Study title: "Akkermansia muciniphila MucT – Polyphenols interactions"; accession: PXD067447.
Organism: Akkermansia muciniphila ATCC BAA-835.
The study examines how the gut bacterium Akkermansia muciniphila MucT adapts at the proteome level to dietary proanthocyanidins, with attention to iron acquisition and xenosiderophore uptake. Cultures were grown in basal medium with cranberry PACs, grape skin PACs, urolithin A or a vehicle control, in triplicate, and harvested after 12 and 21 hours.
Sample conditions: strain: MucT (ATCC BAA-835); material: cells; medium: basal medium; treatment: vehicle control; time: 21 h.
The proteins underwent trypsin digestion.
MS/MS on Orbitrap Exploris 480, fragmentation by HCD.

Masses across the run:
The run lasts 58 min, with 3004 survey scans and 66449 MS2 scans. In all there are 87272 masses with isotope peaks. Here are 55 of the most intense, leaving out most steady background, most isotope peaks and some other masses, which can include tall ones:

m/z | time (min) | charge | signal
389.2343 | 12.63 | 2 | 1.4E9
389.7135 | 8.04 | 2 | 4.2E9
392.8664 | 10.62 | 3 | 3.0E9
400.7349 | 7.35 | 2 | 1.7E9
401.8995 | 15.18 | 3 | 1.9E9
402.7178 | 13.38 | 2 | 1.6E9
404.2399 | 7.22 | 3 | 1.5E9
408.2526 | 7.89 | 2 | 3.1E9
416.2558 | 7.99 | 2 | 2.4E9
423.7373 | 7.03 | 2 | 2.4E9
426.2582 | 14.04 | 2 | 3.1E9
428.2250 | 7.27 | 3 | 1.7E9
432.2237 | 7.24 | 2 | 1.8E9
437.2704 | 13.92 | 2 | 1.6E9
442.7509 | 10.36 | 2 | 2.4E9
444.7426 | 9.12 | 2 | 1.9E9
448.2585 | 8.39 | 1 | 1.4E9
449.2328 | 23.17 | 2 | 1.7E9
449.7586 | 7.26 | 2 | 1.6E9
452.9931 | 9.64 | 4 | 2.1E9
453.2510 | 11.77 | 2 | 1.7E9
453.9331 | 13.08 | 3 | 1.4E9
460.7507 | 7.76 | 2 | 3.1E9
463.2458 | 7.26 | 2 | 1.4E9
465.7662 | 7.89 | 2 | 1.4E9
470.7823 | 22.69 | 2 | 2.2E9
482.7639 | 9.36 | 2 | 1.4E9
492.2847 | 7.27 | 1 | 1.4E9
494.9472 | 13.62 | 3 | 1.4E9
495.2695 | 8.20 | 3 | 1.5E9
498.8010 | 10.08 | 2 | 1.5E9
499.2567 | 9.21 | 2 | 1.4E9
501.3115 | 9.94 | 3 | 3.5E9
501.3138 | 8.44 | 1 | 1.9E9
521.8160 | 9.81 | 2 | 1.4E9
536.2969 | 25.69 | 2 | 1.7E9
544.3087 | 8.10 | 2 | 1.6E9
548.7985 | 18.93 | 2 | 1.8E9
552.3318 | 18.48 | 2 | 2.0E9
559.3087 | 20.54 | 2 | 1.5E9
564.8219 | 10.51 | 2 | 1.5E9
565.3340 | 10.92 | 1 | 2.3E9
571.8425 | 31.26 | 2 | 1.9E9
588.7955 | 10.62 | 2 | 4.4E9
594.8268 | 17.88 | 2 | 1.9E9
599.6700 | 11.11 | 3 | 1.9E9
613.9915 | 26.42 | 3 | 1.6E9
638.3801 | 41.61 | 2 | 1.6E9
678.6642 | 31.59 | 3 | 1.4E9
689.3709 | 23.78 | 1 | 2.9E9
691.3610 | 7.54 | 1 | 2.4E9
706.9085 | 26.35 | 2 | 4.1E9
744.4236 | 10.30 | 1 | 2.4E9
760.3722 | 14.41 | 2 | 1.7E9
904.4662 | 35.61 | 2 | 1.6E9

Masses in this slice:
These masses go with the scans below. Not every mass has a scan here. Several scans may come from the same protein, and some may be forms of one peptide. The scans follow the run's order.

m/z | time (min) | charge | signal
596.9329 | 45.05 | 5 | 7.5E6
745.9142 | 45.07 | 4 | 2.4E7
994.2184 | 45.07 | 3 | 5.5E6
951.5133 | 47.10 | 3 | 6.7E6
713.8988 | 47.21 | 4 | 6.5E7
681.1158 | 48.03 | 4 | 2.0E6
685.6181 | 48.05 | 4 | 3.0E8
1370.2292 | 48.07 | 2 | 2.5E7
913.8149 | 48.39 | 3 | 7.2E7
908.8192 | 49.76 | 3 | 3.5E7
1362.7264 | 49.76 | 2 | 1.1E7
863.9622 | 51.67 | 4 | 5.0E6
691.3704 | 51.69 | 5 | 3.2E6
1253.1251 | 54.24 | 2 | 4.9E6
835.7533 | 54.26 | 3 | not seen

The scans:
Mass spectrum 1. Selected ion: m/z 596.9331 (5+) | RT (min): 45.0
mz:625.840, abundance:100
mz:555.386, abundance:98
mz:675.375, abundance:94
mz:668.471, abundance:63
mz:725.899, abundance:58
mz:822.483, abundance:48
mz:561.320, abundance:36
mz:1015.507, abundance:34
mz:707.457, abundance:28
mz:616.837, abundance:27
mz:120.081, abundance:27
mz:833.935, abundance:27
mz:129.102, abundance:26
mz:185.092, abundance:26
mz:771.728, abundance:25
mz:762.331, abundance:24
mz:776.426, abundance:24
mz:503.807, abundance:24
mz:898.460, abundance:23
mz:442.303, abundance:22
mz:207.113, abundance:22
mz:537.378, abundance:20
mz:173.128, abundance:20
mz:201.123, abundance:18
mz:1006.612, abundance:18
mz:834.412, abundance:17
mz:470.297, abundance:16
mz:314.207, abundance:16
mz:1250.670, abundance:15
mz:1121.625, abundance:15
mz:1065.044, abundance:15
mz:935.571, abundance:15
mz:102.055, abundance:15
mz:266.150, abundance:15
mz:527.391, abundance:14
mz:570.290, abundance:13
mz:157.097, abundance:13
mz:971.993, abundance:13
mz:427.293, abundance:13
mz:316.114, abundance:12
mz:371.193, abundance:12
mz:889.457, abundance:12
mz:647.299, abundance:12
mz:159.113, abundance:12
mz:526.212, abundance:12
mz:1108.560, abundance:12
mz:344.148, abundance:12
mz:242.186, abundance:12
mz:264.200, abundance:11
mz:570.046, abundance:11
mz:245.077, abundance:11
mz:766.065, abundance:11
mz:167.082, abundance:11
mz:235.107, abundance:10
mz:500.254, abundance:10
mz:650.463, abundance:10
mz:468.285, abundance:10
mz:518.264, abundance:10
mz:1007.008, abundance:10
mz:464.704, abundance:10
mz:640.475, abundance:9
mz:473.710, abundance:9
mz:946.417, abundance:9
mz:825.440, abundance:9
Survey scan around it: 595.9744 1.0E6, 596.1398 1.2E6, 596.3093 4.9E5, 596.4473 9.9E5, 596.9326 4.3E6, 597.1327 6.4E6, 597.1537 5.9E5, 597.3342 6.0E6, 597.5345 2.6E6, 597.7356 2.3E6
Labelled peaks:
m/z 102.055: E immonium
m/z 120.081: F immonium
m/z 129.102: y1-18
m/z 157.097: internal PS-28
m/z 167.082: internal PS-18
m/z 173.128: internal SI-28
m/z 185.092: internal PS
m/z 201.123: internal SI
m/z 207.113: internal SF-28
m/z 235.107: internal SF
m/z 242.186: b2
m/z 245.077: internal ED
m/z 314.207: internal SII
m/z 316.114: internal EDA
m/z 344.148: internal VED
m/z 371.193: internal PSVS
m/z 427.293: internal SIII
m/z 442.303: b4
m/z 468.285: y7^2
m/z 503.807: y8^2
m/z 518.264: internal PSVSF
m/z 527.391: a5
m/z 537.378: b5-18
m/z 555.386: b5
m/z 561.320: y9^2
m/z 616.837: y10-18^2
m/z 625.840: y10^2
m/z 640.475: a6
m/z 647.299: internal PSVSFE
m/z 650.463: b6-18
m/z 668.471: b6
m/z 675.375: y11^2
m/z 707.457: y5
m/z 725.899: y12^2
m/z 771.728: y20^3
m/z 776.426: y13^2
m/z 822.483: y6
m/z 833.935: y14^2
m/z 889.457: y15-18^2
m/z 898.460: y15^2
m/z 935.571: y7
m/z 971.993: y16^2
m/z 1006.612: y8
m/z 1015.507: y17^2
m/z 1065.044: y18^2
m/z 1108.560: y19^2
m/z 1121.625: y9
m/z 1250.670: y10
Proposed sequence: LKSIIIPSVSFEDTTVEDAIDYLRKK - 99%
Protein: Type II and III secretion system protein (Amuc_1098, B2UR39)

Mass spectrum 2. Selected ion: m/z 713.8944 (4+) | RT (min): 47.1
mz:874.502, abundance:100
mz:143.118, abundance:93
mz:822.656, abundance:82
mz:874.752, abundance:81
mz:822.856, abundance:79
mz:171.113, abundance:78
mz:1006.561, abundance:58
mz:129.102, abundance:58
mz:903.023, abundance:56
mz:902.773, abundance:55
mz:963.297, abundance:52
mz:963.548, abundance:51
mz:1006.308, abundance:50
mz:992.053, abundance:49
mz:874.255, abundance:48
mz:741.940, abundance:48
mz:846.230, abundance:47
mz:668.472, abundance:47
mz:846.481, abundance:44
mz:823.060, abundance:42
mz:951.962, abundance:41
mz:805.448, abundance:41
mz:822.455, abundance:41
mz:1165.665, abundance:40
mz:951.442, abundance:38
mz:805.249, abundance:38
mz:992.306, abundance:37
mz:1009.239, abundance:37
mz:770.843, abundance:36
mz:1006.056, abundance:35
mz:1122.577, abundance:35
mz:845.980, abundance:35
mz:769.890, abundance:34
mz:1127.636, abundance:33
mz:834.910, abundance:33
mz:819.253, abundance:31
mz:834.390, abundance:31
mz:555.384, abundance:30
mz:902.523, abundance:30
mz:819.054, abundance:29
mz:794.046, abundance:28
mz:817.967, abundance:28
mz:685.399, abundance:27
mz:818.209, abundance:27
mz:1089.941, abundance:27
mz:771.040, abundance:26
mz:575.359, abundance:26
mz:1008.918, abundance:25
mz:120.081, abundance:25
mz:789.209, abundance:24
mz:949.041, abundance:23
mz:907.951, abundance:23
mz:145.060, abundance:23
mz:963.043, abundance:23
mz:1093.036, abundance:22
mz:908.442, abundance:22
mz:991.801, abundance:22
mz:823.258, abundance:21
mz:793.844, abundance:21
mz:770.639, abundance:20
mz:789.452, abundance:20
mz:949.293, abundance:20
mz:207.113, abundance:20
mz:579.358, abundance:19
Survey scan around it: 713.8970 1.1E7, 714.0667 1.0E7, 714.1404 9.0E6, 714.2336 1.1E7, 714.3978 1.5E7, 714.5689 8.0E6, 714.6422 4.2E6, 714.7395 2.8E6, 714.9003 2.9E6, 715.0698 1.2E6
Compared with scan 1, this peptide measures about 128.08 Da lighter. Recurring here: that scan's b5 and b6. Moved by the same mass, divided by the ion's charge: scan 1's y10 to 1122.577 (y9 here), y14^2 to 769.890 (y13^2 here), y16^2 to 907.951 (y15^2 here).
Labelled peaks:
m/z 120.081: F immonium
m/z 129.102: y1-18
m/z 555.384: b5
m/z 579.358: y4
m/z 668.472: b6
m/z 769.890: y13^2
m/z 789.452: y6-18
m/z 907.951: y15^2
m/z 951.442: y16^2
m/z 1093.036: y19^2
m/z 1122.577: y9
Proposed sequence: LKSIIIPSVSFEDTTVEDAIDYLRK - 90%
Protein: Type II and III secretion system protein (Amuc_1098, B2UR39)

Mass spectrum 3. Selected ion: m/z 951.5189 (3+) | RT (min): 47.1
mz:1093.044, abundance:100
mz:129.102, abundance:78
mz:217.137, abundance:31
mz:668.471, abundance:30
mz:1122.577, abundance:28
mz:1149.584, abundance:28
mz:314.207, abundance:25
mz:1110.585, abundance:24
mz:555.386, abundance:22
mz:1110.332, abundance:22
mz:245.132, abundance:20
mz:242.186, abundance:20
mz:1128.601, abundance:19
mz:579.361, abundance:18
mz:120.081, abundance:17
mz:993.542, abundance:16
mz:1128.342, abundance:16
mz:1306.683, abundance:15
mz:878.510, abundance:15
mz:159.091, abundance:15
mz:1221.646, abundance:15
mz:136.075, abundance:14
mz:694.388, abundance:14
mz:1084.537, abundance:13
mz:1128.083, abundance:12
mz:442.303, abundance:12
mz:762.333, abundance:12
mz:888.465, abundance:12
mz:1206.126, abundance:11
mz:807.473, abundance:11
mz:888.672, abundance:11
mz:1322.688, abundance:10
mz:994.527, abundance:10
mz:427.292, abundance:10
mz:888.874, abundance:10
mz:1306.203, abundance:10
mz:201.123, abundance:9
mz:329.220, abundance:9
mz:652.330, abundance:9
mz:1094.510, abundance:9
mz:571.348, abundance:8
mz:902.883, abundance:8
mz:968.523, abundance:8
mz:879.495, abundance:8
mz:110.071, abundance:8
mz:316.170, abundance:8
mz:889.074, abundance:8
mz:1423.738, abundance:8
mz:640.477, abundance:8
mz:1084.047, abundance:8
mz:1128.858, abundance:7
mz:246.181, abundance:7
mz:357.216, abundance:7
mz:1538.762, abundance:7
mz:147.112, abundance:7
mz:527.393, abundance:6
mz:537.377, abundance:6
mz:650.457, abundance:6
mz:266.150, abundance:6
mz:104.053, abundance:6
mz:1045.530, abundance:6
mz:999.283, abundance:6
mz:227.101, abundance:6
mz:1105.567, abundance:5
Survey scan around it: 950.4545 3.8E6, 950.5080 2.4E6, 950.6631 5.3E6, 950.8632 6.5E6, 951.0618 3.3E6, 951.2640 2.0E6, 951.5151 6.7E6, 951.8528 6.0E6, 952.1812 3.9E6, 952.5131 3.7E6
Same neutral mass as scan 2, at another charge and at about the same time. Recurring here: that scan's b5, b6, y4, y9 and y19^2.
Labelled peaks:
m/z 120.081: F immonium
m/z 129.102: y1-18
m/z 136.075: Y immonium
m/z 147.112: y1
m/z 201.123: internal SI
m/z 242.186: b2
m/z 314.207: internal SII
m/z 329.220: b3
m/z 427.292: internal SIII
m/z 442.303: b4
m/z 527.393: a5
m/z 537.377: b5-18
m/z 555.386: b5
m/z 579.361: y4
m/z 640.477: a6
m/z 650.457: b6-18
m/z 668.471: b6
m/z 694.388: y5
m/z 807.473: y6
m/z 878.510: y7
m/z 993.542: y8
m/z 1084.047: y19-18^2
m/z 1084.537: y19-17^2
m/z 1093.044: y19^2
m/z 1105.567: y9-17
m/z 1122.577: y9
m/z 1128.601: b21-18^2
m/z 1149.584: y20^2
m/z 1206.126: y21^2
m/z 1221.646: y10
m/z 1322.688: y11
m/z 1423.738: y12
m/z 1538.762: y13
Proposed sequence: LKSIIIPSVSFEDTTVEDAIDYLRK - 99%
Protein: Type II and III secretion system protein (Amuc_1098, B2UR39)

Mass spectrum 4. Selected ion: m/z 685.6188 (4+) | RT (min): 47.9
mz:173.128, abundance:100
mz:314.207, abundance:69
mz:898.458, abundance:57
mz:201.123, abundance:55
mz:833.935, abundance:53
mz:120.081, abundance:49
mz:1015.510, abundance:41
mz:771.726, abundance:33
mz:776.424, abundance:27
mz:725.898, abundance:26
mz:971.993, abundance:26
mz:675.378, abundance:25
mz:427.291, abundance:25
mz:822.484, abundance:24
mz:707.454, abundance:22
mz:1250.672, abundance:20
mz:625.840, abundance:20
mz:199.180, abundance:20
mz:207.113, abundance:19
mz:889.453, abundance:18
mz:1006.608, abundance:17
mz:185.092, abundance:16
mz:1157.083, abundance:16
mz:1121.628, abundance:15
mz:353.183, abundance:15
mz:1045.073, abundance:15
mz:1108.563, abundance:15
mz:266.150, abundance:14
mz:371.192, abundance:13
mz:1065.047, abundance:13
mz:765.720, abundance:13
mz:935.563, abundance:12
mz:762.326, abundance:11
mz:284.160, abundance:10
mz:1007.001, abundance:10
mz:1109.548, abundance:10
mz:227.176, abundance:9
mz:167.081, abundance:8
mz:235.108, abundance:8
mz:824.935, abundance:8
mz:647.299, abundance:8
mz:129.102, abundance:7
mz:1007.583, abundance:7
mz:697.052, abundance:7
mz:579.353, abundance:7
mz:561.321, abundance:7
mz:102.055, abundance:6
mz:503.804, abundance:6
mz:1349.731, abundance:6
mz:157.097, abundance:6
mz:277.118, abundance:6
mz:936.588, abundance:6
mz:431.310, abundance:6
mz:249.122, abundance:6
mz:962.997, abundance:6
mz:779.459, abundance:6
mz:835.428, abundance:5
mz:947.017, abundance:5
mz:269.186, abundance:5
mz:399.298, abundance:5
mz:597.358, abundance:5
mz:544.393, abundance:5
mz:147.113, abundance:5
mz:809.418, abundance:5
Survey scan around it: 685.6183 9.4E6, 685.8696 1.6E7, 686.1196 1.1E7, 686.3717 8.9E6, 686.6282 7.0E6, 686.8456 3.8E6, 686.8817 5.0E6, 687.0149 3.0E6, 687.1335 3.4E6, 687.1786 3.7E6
Relative to scan 1, the neutral mass is about 241.18 Da lighter. Shared peaks include scan 1's y13^2, y14^2, y15^2, y16^2, y17^2, y18^2, y19^2 and y20^3. Moved by the same mass: scan 1's b4 to 201.123 (b2 here), b5 to 314.207 (b3 here), b6 to 427.291 (b4 here).
Labelled peaks:
m/z 102.055: E immonium
m/z 120.081: F immonium
m/z 129.102: y1-18
m/z 147.113: y1
m/z 157.097: internal PS-28
m/z 167.081: internal PS-18
m/z 173.128: a2
m/z 185.092: internal PS
m/z 199.180: internal II-28
m/z 201.123: b2
m/z 207.113: internal SF-28
m/z 227.176: internal II
m/z 235.108: internal SF
m/z 249.122: internal FE-28
m/z 266.150: internal PSV-18
m/z 277.118: internal FE
m/z 284.160: internal PSV
m/z 314.207: b3
m/z 371.192: internal PSVS
m/z 399.298: a4
m/z 427.291: b4
m/z 431.310: y3
m/z 503.804: y8^2
m/z 544.393: y4
m/z 561.321: y9^2
m/z 625.840: y10^2
m/z 647.299: internal PSVSFE
m/z 675.378: y11^2
m/z 707.454: y5
m/z 725.898: y12^2
m/z 771.726: y20^3
m/z 776.424: y13^2
m/z 779.459: b8-18
m/z 809.418: y21^3
m/z 822.484: y6
m/z 824.935: y14-18^2
m/z 833.935: y14^2
m/z 889.453: y15-18^2
m/z 898.458: y15^2
m/z 935.563: y7
m/z 962.997: y16-18^2
m/z 971.993: y16^2
m/z 1006.608: y8
m/z 1007.001: y17-17^2
m/z 1015.510: y17^2
m/z 1065.047: y18^2
m/z 1108.563: y19^2
m/z 1121.628: y9
m/z 1157.083: y20^2
m/z 1250.672: y10
m/z 1349.731: y11
Proposed sequence: SIIIPSVSFEDTTVEDAIDYLRKK - 99%
Protein: Type II and III secretion system protein (Amuc_1098, B2UR39)

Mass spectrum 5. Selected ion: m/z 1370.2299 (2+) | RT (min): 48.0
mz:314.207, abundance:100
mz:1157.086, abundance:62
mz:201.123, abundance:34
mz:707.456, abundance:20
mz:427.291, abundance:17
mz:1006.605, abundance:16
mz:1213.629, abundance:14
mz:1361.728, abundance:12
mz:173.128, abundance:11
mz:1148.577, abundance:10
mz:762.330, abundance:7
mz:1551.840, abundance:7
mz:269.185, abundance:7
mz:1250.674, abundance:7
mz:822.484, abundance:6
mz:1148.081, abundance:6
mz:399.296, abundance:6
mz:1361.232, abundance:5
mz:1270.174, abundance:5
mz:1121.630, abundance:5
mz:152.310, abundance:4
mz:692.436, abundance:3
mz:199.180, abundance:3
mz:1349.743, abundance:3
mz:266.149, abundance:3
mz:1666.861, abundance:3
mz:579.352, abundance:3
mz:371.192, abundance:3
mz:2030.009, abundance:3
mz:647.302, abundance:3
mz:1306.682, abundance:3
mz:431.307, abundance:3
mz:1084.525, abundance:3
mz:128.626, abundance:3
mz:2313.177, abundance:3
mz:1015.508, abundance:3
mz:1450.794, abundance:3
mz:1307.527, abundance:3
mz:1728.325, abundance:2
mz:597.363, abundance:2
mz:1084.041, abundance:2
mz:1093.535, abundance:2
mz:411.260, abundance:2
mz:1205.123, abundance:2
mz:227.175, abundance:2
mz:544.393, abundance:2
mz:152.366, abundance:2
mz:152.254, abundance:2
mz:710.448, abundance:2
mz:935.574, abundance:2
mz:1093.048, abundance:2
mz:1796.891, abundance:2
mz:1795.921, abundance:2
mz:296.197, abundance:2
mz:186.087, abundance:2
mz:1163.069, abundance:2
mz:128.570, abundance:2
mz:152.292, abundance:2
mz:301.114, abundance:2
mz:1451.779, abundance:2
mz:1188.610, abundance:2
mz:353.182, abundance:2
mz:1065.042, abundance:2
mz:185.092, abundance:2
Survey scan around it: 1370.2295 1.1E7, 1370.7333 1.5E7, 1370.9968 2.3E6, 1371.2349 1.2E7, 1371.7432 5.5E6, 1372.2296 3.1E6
Same neutral mass as scan 4, in a different charge state and at about the same time. The peaks in common include that scan's y7, y8, y9, y10, y11, y17^2, y18^2 and y20^2.
Labelled peaks:
m/z 173.128: a2
m/z 185.092: internal PS
m/z 199.180: internal II-28
m/z 201.123: b2
m/z 227.175: internal II
m/z 296.197: b3-18
m/z 314.207: b3
m/z 371.192: internal PSVS
m/z 399.296: a4
m/z 411.260: internal IIPS
m/z 427.291: b4
m/z 431.307: y3
m/z 544.393: y4
m/z 647.302: internal PSVSFE
m/z 692.436: b7-18
m/z 707.456: y5
m/z 710.448: b7
m/z 822.484: y6
m/z 935.574: y7
m/z 1006.605: y8
m/z 1015.508: y17^2
m/z 1065.042: y18^2
m/z 1121.630: y9
m/z 1148.081: y20-18^2
m/z 1148.577: y20-17^2
m/z 1157.086: y20^2
m/z 1188.610: b11
m/z 1205.123: y21-17^2
m/z 1213.629: y21^2
m/z 1250.674: y10
m/z 1270.174: y22^2
m/z 1349.743: y11
m/z 1361.232: precursor-18^2
m/z 1361.728: precursor-17^2
m/z 1450.794: y12
m/z 1551.840: y13
m/z 1666.861: y14
m/z 1795.921: y15
m/z 2030.009: y17
m/z 2313.177: y20
Proposed sequence: SIIIPSVSFEDTTVEDAIDYLRKK - 99%
Protein: Type II and III secretion system protein (Amuc_1098, B2UR39)

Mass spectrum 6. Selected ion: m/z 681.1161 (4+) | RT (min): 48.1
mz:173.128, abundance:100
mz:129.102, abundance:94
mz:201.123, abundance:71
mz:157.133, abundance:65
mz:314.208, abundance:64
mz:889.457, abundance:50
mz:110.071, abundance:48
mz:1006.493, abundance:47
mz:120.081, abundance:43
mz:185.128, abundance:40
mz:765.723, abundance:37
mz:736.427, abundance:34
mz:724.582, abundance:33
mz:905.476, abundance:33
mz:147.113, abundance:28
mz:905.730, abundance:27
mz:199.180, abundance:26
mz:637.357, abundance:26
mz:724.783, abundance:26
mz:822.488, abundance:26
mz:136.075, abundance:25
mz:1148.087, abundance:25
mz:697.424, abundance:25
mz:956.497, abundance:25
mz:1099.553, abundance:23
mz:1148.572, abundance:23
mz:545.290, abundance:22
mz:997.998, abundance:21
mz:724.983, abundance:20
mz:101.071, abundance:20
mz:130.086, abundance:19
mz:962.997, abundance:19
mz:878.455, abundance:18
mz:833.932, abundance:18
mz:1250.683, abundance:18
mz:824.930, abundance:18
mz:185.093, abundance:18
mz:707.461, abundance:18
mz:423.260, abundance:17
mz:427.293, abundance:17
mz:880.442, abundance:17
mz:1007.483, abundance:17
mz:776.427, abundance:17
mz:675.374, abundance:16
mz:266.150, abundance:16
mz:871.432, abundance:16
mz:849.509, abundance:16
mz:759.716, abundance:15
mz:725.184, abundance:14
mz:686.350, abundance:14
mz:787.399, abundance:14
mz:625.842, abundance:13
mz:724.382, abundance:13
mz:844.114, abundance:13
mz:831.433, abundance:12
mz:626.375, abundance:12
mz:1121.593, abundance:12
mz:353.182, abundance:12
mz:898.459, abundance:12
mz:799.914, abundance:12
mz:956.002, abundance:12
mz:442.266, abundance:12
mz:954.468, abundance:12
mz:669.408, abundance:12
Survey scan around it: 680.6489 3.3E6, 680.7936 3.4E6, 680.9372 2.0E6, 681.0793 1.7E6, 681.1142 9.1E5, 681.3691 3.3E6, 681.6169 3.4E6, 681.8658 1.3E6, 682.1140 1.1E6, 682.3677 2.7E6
Labelled peaks:
m/z 120.081: F immonium
m/z 129.102: y1-18
m/z 130.086: y1-17
m/z 136.075: Y immonium
m/z 147.113: y1
m/z 157.133: internal AI-28
m/z 173.128: a2
m/z 185.093: internal PS
m/z 185.128: internal AI
m/z 201.123: b2
m/z 314.208: b3
m/z 427.293: b4
m/z 625.842: y10^2
m/z 675.374: y11^2
m/z 707.461: y5
m/z 765.723: y20^3
m/z 776.427: y13^2
m/z 822.488: y6
m/z 824.930: y14^2
m/z 880.442: y15-18^2
m/z 889.457: y15^2
m/z 954.468: y16-17^2
m/z 962.997: y16^2
m/z 997.998: y17-17^2
m/z 1006.493: y17^2
m/z 1099.553: y19^2
m/z 1148.087: y20^2
m/z 1250.683: y10
Proposed sequence: SIIIPSVSFED(-18.01)TTVEDAIDYLRKK - 40% / SIIIPSVSFE(-18.01)DTTVEDAIDYLRKK - 20% / SIIIPSVS(-18.01)FEDTTVEDAIDYLRKK - 10% / SIIIPSVSFEDT(-18.01)TVEDAIDYLRKK - 10%
Same sequence; the site is what is uncertain.
Protein: Type II and III secretion system protein (Amuc_1098, B2UR39), if the peptide is right

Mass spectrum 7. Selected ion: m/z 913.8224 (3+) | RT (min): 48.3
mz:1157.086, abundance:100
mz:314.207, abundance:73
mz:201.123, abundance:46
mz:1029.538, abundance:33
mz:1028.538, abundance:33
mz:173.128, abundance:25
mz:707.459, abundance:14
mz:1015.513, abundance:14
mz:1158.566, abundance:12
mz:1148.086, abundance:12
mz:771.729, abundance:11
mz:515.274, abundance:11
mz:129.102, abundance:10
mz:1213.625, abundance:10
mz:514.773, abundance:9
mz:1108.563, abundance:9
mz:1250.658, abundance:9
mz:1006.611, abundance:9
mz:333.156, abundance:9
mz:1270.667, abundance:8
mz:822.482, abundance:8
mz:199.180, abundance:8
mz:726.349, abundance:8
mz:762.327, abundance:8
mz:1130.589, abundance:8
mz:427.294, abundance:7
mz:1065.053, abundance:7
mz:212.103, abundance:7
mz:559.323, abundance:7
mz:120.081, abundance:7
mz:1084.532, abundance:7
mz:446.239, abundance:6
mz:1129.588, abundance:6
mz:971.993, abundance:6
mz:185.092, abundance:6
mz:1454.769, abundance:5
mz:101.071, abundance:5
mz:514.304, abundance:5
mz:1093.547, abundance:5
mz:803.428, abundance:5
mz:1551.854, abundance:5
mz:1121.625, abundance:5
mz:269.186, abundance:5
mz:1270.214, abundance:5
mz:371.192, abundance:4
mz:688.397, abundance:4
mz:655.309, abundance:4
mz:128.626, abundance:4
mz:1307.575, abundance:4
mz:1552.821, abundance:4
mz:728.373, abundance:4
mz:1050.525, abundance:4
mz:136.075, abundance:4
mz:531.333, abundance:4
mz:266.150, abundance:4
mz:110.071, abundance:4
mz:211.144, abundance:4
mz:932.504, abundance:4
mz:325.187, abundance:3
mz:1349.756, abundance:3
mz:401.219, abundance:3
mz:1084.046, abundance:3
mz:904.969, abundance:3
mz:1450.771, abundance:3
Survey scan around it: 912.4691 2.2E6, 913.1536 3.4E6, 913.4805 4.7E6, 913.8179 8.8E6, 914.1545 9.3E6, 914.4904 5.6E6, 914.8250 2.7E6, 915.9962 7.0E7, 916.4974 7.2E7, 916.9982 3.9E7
The same neutral mass as scan 5, in a different charge state and at about the same time. Shared peaks include scan 5's y10, y11, y12, y13, y17^2, y18^2, y20^2 and y21^2.
Labelled peaks:
m/z 120.081: F immonium
m/z 129.102: y1-18
m/z 136.075: Y immonium
m/z 173.128: a2
m/z 185.092: internal PS
m/z 201.123: b2
m/z 211.144: internal IP
m/z 314.207: b3
m/z 371.192: internal PSVS
m/z 427.294: b4
m/z 707.459: y5
m/z 822.482: y6
m/z 971.993: y16^2
m/z 1006.611: y8
m/z 1015.513: y17^2
m/z 1065.053: y18^2
m/z 1108.563: y19^2
m/z 1121.625: y9
m/z 1148.086: y20-18^2
m/z 1157.086: y20^2
m/z 1213.625: y21^2
m/z 1250.658: y10
m/z 1349.756: y11
m/z 1450.771: y12
m/z 1551.854: y13
Proposed sequence: SIIIPSVSFEDTTVEDAIDYLRKK - 99%
Protein: Type II and III secretion system protein (Amuc_1098, B2UR39)
Further peaks fit a co-eluting peptide: FGQLLPIWEEAPNLTPQDTEVLAR, 3+, precursor 913.15. Ions: b3 333.156, b4 446.239, b5 559.323, y6 688.397, y7 803.428, y9 1028.538, y10 1129.588

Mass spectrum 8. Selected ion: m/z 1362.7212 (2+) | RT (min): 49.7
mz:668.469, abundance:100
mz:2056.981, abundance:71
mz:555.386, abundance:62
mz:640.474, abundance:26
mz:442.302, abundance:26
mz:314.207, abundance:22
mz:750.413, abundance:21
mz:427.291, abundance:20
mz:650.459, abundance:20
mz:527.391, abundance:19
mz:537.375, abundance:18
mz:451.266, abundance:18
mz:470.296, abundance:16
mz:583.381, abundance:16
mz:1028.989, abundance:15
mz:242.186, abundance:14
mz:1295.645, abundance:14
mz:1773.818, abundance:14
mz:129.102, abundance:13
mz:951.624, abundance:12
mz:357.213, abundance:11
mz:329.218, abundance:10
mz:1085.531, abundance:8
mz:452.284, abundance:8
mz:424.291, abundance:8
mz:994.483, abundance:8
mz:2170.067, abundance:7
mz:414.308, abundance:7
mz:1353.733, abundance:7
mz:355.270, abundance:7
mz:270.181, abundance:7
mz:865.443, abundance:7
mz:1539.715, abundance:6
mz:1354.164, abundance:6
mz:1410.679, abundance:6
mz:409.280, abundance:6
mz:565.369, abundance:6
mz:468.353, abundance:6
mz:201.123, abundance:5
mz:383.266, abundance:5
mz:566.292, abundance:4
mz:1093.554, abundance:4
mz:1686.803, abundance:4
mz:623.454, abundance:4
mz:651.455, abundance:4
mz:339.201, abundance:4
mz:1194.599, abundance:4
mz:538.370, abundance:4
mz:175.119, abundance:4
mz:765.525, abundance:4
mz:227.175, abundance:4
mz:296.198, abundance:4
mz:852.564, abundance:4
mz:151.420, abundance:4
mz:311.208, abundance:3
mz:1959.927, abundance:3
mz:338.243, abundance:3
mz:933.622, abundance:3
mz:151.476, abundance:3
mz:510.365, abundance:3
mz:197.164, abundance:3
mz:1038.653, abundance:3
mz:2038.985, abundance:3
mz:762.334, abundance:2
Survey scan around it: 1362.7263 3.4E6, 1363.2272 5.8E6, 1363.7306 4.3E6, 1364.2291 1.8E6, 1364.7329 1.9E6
Relative to scan 3, this peptide measures about 128.11 Da lighter. The peaks in common include scan 3's b2, b3, b4, b5 and b6. Shifted by that mass: scan 3's y4 to 451.266 (y3 here), y5 to 566.292 (y4 here), y7 to 750.413 (y6 here), y8 to 865.443 (y7 here), y9 to 994.483 (y8 here).
Labelled peaks:
m/z 175.119: y1
m/z 201.123: internal SI
m/z 227.175: internal II
m/z 242.186: b2
m/z 296.198: internal SII-18
m/z 311.208: b3-18
m/z 314.207: internal SII
m/z 329.218: b3
m/z 414.308: a4
m/z 424.291: b4-18
m/z 427.291: internal SIII
m/z 442.302: b4
m/z 451.266: y3
m/z 527.391: a5
m/z 537.375: b5-18
m/z 555.386: b5
m/z 566.292: y4
m/z 640.474: a6
m/z 650.459: b6-18
m/z 668.469: b6
m/z 750.413: y6
m/z 765.525: b7
m/z 852.564: b8
m/z 865.443: y7
m/z 933.622: b9-18
m/z 951.624: b9
m/z 994.483: y8
m/z 1028.989: y18^2
m/z 1038.653: b10
m/z 1085.531: y19^2
m/z 1093.554: y9
m/z 1194.599: y10
m/z 1295.645: y11
m/z 1410.679: y12
m/z 1539.715: y13
m/z 1686.803: y14
m/z 1773.818: y15
m/z 1959.927: y17
m/z 2056.981: y18
m/z 2170.067: y19
Proposed sequence: LKSIIIPSVSFEDTTVEDAIDYLR - 99%
Protein: Type II and III secretion system protein (Amuc_1098, B2UR39)

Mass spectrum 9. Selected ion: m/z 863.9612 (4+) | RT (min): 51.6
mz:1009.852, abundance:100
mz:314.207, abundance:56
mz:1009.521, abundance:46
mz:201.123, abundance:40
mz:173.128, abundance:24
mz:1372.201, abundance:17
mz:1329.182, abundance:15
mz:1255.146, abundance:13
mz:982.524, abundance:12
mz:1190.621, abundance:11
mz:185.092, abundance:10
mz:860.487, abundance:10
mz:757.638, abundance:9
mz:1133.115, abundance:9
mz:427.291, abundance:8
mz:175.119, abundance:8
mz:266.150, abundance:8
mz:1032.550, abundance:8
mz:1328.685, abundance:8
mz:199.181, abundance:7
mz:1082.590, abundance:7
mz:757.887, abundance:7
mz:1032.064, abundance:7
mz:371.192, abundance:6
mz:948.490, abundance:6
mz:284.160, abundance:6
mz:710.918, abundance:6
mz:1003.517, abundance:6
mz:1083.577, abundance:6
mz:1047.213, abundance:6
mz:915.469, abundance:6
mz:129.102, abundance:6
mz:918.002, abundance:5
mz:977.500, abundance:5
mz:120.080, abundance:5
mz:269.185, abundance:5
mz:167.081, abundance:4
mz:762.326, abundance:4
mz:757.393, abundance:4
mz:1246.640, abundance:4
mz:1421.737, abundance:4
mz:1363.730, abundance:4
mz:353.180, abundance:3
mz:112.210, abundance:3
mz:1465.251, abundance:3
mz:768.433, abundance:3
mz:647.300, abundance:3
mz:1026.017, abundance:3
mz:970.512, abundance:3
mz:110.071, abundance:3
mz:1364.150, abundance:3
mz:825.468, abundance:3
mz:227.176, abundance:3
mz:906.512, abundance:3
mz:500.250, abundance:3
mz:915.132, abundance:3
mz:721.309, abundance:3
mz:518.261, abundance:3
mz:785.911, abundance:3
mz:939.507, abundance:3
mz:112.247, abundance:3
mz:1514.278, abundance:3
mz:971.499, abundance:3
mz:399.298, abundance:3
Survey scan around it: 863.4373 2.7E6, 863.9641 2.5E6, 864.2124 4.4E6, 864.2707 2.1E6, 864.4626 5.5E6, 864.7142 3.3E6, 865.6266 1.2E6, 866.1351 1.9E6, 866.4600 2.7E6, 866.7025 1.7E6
Compared with scan 4, the neutral mass is about 713.37 Da heavier. Recurring here: that scan's b2, b3 and b4. Moved by the same mass, divided by the ion's charge: scan 4's y1 to 860.487 (y7 here), y9^2 to 918.002 (y15^2 here), y10^2 to 982.524 (y16^2 here), y11^2 to 1032.064 (y17^2 here), y12^2 to 1082.590 (y18^2 here).
Labelled peaks:
m/z 120.080: F immonium
m/z 167.081: internal PS-18
m/z 173.128: a2
m/z 175.119: y1
m/z 185.092: internal PS
m/z 199.181: internal II-28
m/z 201.123: b2
m/z 227.176: internal II
m/z 266.150: internal PSV-18
m/z 284.160: internal PSV
m/z 314.207: b3
m/z 371.192: internal PSVS
m/z 399.298: a4
m/z 427.291: b4
m/z 518.261: internal PSVSF
m/z 710.918: y11^2
m/z 768.433: y12^2
m/z 860.487: y7
m/z 915.132: y23^3
m/z 915.469: y23^3 13C
m/z 918.002: y15^2
m/z 982.524: y16^2
m/z 1009.521: y26^3
m/z 1009.852: y26^3 13C
m/z 1032.064: y17^2
m/z 1047.213: y27^3
m/z 1082.590: y18^2
m/z 1133.115: y19^2
m/z 1190.621: y20^2
m/z 1246.640: y21-17^2
m/z 1255.146: y21^2
m/z 1328.685: y22^2
m/z 1329.182: y22^2 13C
m/z 1372.201: y23^2
m/z 1421.737: y24^2
m/z 1465.251: y25^2
Proposed sequence: SIIIPSVSFEDTTVEDAIDYLRKKSIELDR - 99%
Protein: Type II and III secretion system protein (Amuc_1098, B2UR39)

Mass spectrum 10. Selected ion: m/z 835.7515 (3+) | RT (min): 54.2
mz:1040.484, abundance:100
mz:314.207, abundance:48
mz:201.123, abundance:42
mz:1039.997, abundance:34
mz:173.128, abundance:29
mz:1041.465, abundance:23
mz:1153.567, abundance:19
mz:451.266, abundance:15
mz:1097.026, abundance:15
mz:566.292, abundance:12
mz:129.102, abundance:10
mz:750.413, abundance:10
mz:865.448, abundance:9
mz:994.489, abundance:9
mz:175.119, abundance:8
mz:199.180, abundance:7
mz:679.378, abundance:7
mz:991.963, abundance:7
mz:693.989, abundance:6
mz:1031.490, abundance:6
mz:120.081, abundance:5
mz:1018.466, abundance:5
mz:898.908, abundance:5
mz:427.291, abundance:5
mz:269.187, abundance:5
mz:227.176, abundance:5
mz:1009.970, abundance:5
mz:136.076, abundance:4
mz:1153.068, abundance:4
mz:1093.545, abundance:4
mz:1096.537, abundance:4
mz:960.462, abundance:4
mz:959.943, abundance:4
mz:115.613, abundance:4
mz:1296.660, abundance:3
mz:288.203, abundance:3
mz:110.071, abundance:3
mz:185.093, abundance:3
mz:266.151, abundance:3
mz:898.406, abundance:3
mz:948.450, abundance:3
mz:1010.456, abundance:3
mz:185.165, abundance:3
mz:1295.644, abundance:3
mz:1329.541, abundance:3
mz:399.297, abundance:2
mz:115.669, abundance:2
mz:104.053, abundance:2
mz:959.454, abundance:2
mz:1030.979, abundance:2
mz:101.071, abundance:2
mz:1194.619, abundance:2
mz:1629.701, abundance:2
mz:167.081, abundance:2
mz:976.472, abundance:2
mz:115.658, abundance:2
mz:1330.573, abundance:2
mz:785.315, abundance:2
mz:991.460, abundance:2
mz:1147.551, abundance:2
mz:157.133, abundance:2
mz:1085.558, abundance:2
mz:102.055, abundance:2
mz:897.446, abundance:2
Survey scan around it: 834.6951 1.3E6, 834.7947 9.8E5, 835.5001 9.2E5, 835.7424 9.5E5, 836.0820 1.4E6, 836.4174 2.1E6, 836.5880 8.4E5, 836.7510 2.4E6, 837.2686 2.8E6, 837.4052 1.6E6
Relative to scan 8, this peptide measures about 219.20 Da lighter. Recurring here: scan 8's y3, y4, y6, y7, y8, y9, y10 and y11.
Labelled peaks:
m/z 102.055: E immonium
m/z 120.081: F immonium
m/z 136.076: Y immonium
m/z 167.081: internal PS-18
m/z 173.128: a2
m/z 175.119: y1
m/z 185.093: internal PS
m/z 199.180: internal II-28
m/z 201.123: b2
m/z 227.176: internal II
m/z 288.203: y2
m/z 314.207: b3
m/z 399.297: a4
m/z 427.291: b4
m/z 451.266: y3
m/z 566.292: y4
m/z 679.378: y5
m/z 750.413: y6
m/z 865.448: y7
m/z 898.406: y15^2
m/z 898.908: y15^2 13C
m/z 976.472: y8-18
m/z 991.460: y17^2
m/z 994.489: y8
m/z 1030.979: y18-18^2
m/z 1039.997: y18^2
m/z 1093.545: y9
m/z 1096.537: y19^2
m/z 1153.068: y20^2
m/z 1194.619: y10
m/z 1295.644: y11
Proposed sequence: SIIIPSVSFEDTTVEDAIDYLR, carrying a sodium ion in place of a proton (+21.982 Da) at an undetermined site - 90%
Protein: Type II and III secretion system protein (Amuc_1098, B2UR39)

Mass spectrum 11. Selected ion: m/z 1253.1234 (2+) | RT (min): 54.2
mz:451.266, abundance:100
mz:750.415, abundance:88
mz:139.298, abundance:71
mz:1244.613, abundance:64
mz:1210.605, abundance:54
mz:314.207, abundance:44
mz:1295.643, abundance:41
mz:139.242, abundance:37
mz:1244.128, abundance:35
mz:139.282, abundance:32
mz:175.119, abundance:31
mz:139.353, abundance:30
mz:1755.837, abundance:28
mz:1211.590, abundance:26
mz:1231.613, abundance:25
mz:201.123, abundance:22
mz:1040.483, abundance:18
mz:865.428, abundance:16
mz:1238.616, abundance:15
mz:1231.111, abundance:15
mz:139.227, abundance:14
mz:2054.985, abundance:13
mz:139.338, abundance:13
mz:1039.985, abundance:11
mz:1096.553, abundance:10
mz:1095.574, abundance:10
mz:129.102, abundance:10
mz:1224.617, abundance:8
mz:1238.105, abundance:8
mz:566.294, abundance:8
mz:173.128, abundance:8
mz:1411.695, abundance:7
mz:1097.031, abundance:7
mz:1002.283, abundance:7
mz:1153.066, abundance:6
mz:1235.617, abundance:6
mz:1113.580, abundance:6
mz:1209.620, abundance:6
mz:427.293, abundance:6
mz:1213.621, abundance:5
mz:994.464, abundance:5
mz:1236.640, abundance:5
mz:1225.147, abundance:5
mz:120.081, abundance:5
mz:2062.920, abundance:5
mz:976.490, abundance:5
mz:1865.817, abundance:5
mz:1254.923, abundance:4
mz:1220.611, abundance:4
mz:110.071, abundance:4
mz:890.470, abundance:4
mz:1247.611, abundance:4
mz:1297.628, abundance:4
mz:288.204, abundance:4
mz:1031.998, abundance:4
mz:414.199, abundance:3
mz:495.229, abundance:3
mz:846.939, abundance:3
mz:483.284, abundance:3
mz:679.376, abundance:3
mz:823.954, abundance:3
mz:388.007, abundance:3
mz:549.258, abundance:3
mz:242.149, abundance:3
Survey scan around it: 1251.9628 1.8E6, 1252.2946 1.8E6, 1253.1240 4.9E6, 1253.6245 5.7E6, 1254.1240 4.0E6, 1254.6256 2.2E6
The same neutral mass as scan 10, at another charge and at about the same time. Shared peaks include scan 10's y2, y3, y4, y5, y6, y11, y18^2 and y20^2.
Labelled peaks:
m/z 120.081: F immonium
m/z 173.128: a2
m/z 175.119: y1
m/z 201.123: b2
m/z 288.204: y2
m/z 314.207: b3
m/z 427.293: b4
m/z 451.266: y3
m/z 566.294: y4
m/z 679.376: y5
m/z 750.415: y6
m/z 1039.985: y18^2
m/z 1040.483: y18^2 13C
m/z 1095.574: b10
m/z 1153.066: y20^2
m/z 1209.620: y21^2
m/z 1210.605: b11
m/z 1244.128: precursor-18^2
m/z 1244.613: precursor-17^2
m/z 1295.643: y11
m/z 1755.837: b16
m/z 2054.985: b19
Proposed sequence: SIIIPSVSFEDTTVEDAIDYLR with a sodium ion in place of a proton (+21.982 Da); the site is not settled - 90%
Protein: Type II and III secretion system protein (Amuc_1098, B2UR39)

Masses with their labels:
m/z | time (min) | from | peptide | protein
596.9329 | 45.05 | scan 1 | LKSIIIPSVSFEDTTVEDAIDYLRKK | Type II and III secretion system protein (B2UR39)
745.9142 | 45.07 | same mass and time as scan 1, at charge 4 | LKSIIIPSVSFEDTTVEDAIDYLRKK | Type II and III secretion system protein (B2UR39)
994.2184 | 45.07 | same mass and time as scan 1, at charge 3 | LKSIIIPSVSFEDTTVEDAIDYLRKK | Type II and III secretion system protein (B2UR39)
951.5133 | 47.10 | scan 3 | LKSIIIPSVSFEDTTVEDAIDYLRK | Type II and III secretion system protein (B2UR39)
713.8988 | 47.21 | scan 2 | LKSIIIPSVSFEDTTVEDAIDYLRK | Type II and III secretion system protein (B2UR39)
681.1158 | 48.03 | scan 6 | SIIIPSVSFED(-18.01)TTVEDAIDYLRKK (only a guess) | Type II and III secretion system protein (B2UR39), if the peptide is right
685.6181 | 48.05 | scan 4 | SIIIPSVSFEDTTVEDAIDYLRKK | Type II and III secretion system protein (B2UR39)
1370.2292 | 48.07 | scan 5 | SIIIPSVSFEDTTVEDAIDYLRKK | Type II and III secretion system protein (B2UR39)
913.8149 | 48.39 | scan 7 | SIIIPSVSFEDTTVEDAIDYLRKK | Type II and III secretion system protein (B2UR39)
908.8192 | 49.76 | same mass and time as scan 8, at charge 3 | LKSIIIPSVSFEDTTVEDAIDYLR | Type II and III secretion system protein (B2UR39)
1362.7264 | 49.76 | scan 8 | LKSIIIPSVSFEDTTVEDAIDYLR | Type II and III secretion system protein (B2UR39)
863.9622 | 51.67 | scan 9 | SIIIPSVSFEDTTVEDAIDYLRKKSIELDR | Type II and III secretion system protein (B2UR39)
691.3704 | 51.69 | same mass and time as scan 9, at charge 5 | SIIIPSVSFEDTTVEDAIDYLRKKSIELDR | Type II and III secretion system protein (B2UR39)
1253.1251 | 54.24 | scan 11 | SIIIPSVSFEDTTVEDAIDYLR plus a sodium ion in place of a proton (+21.982 Da), site not determined | Type II and III secretion system protein (B2UR39)
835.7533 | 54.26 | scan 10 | SIIIPSVSFEDTTVEDAIDYLR and a sodium ion in place of a proton (+21.982 Da), position not fixed by the fragments | Type II and III secretion system protein (B2UR39)

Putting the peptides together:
- Scans 1, 2, 3, 4, 5, 7, 8, 9, 10 and 11: 6 peptides of Type II and III secretion system protein (Amuc_1098, B2UR39). These scans cover residues 287-318 of its 907 residues. Scan 6 may belong here too.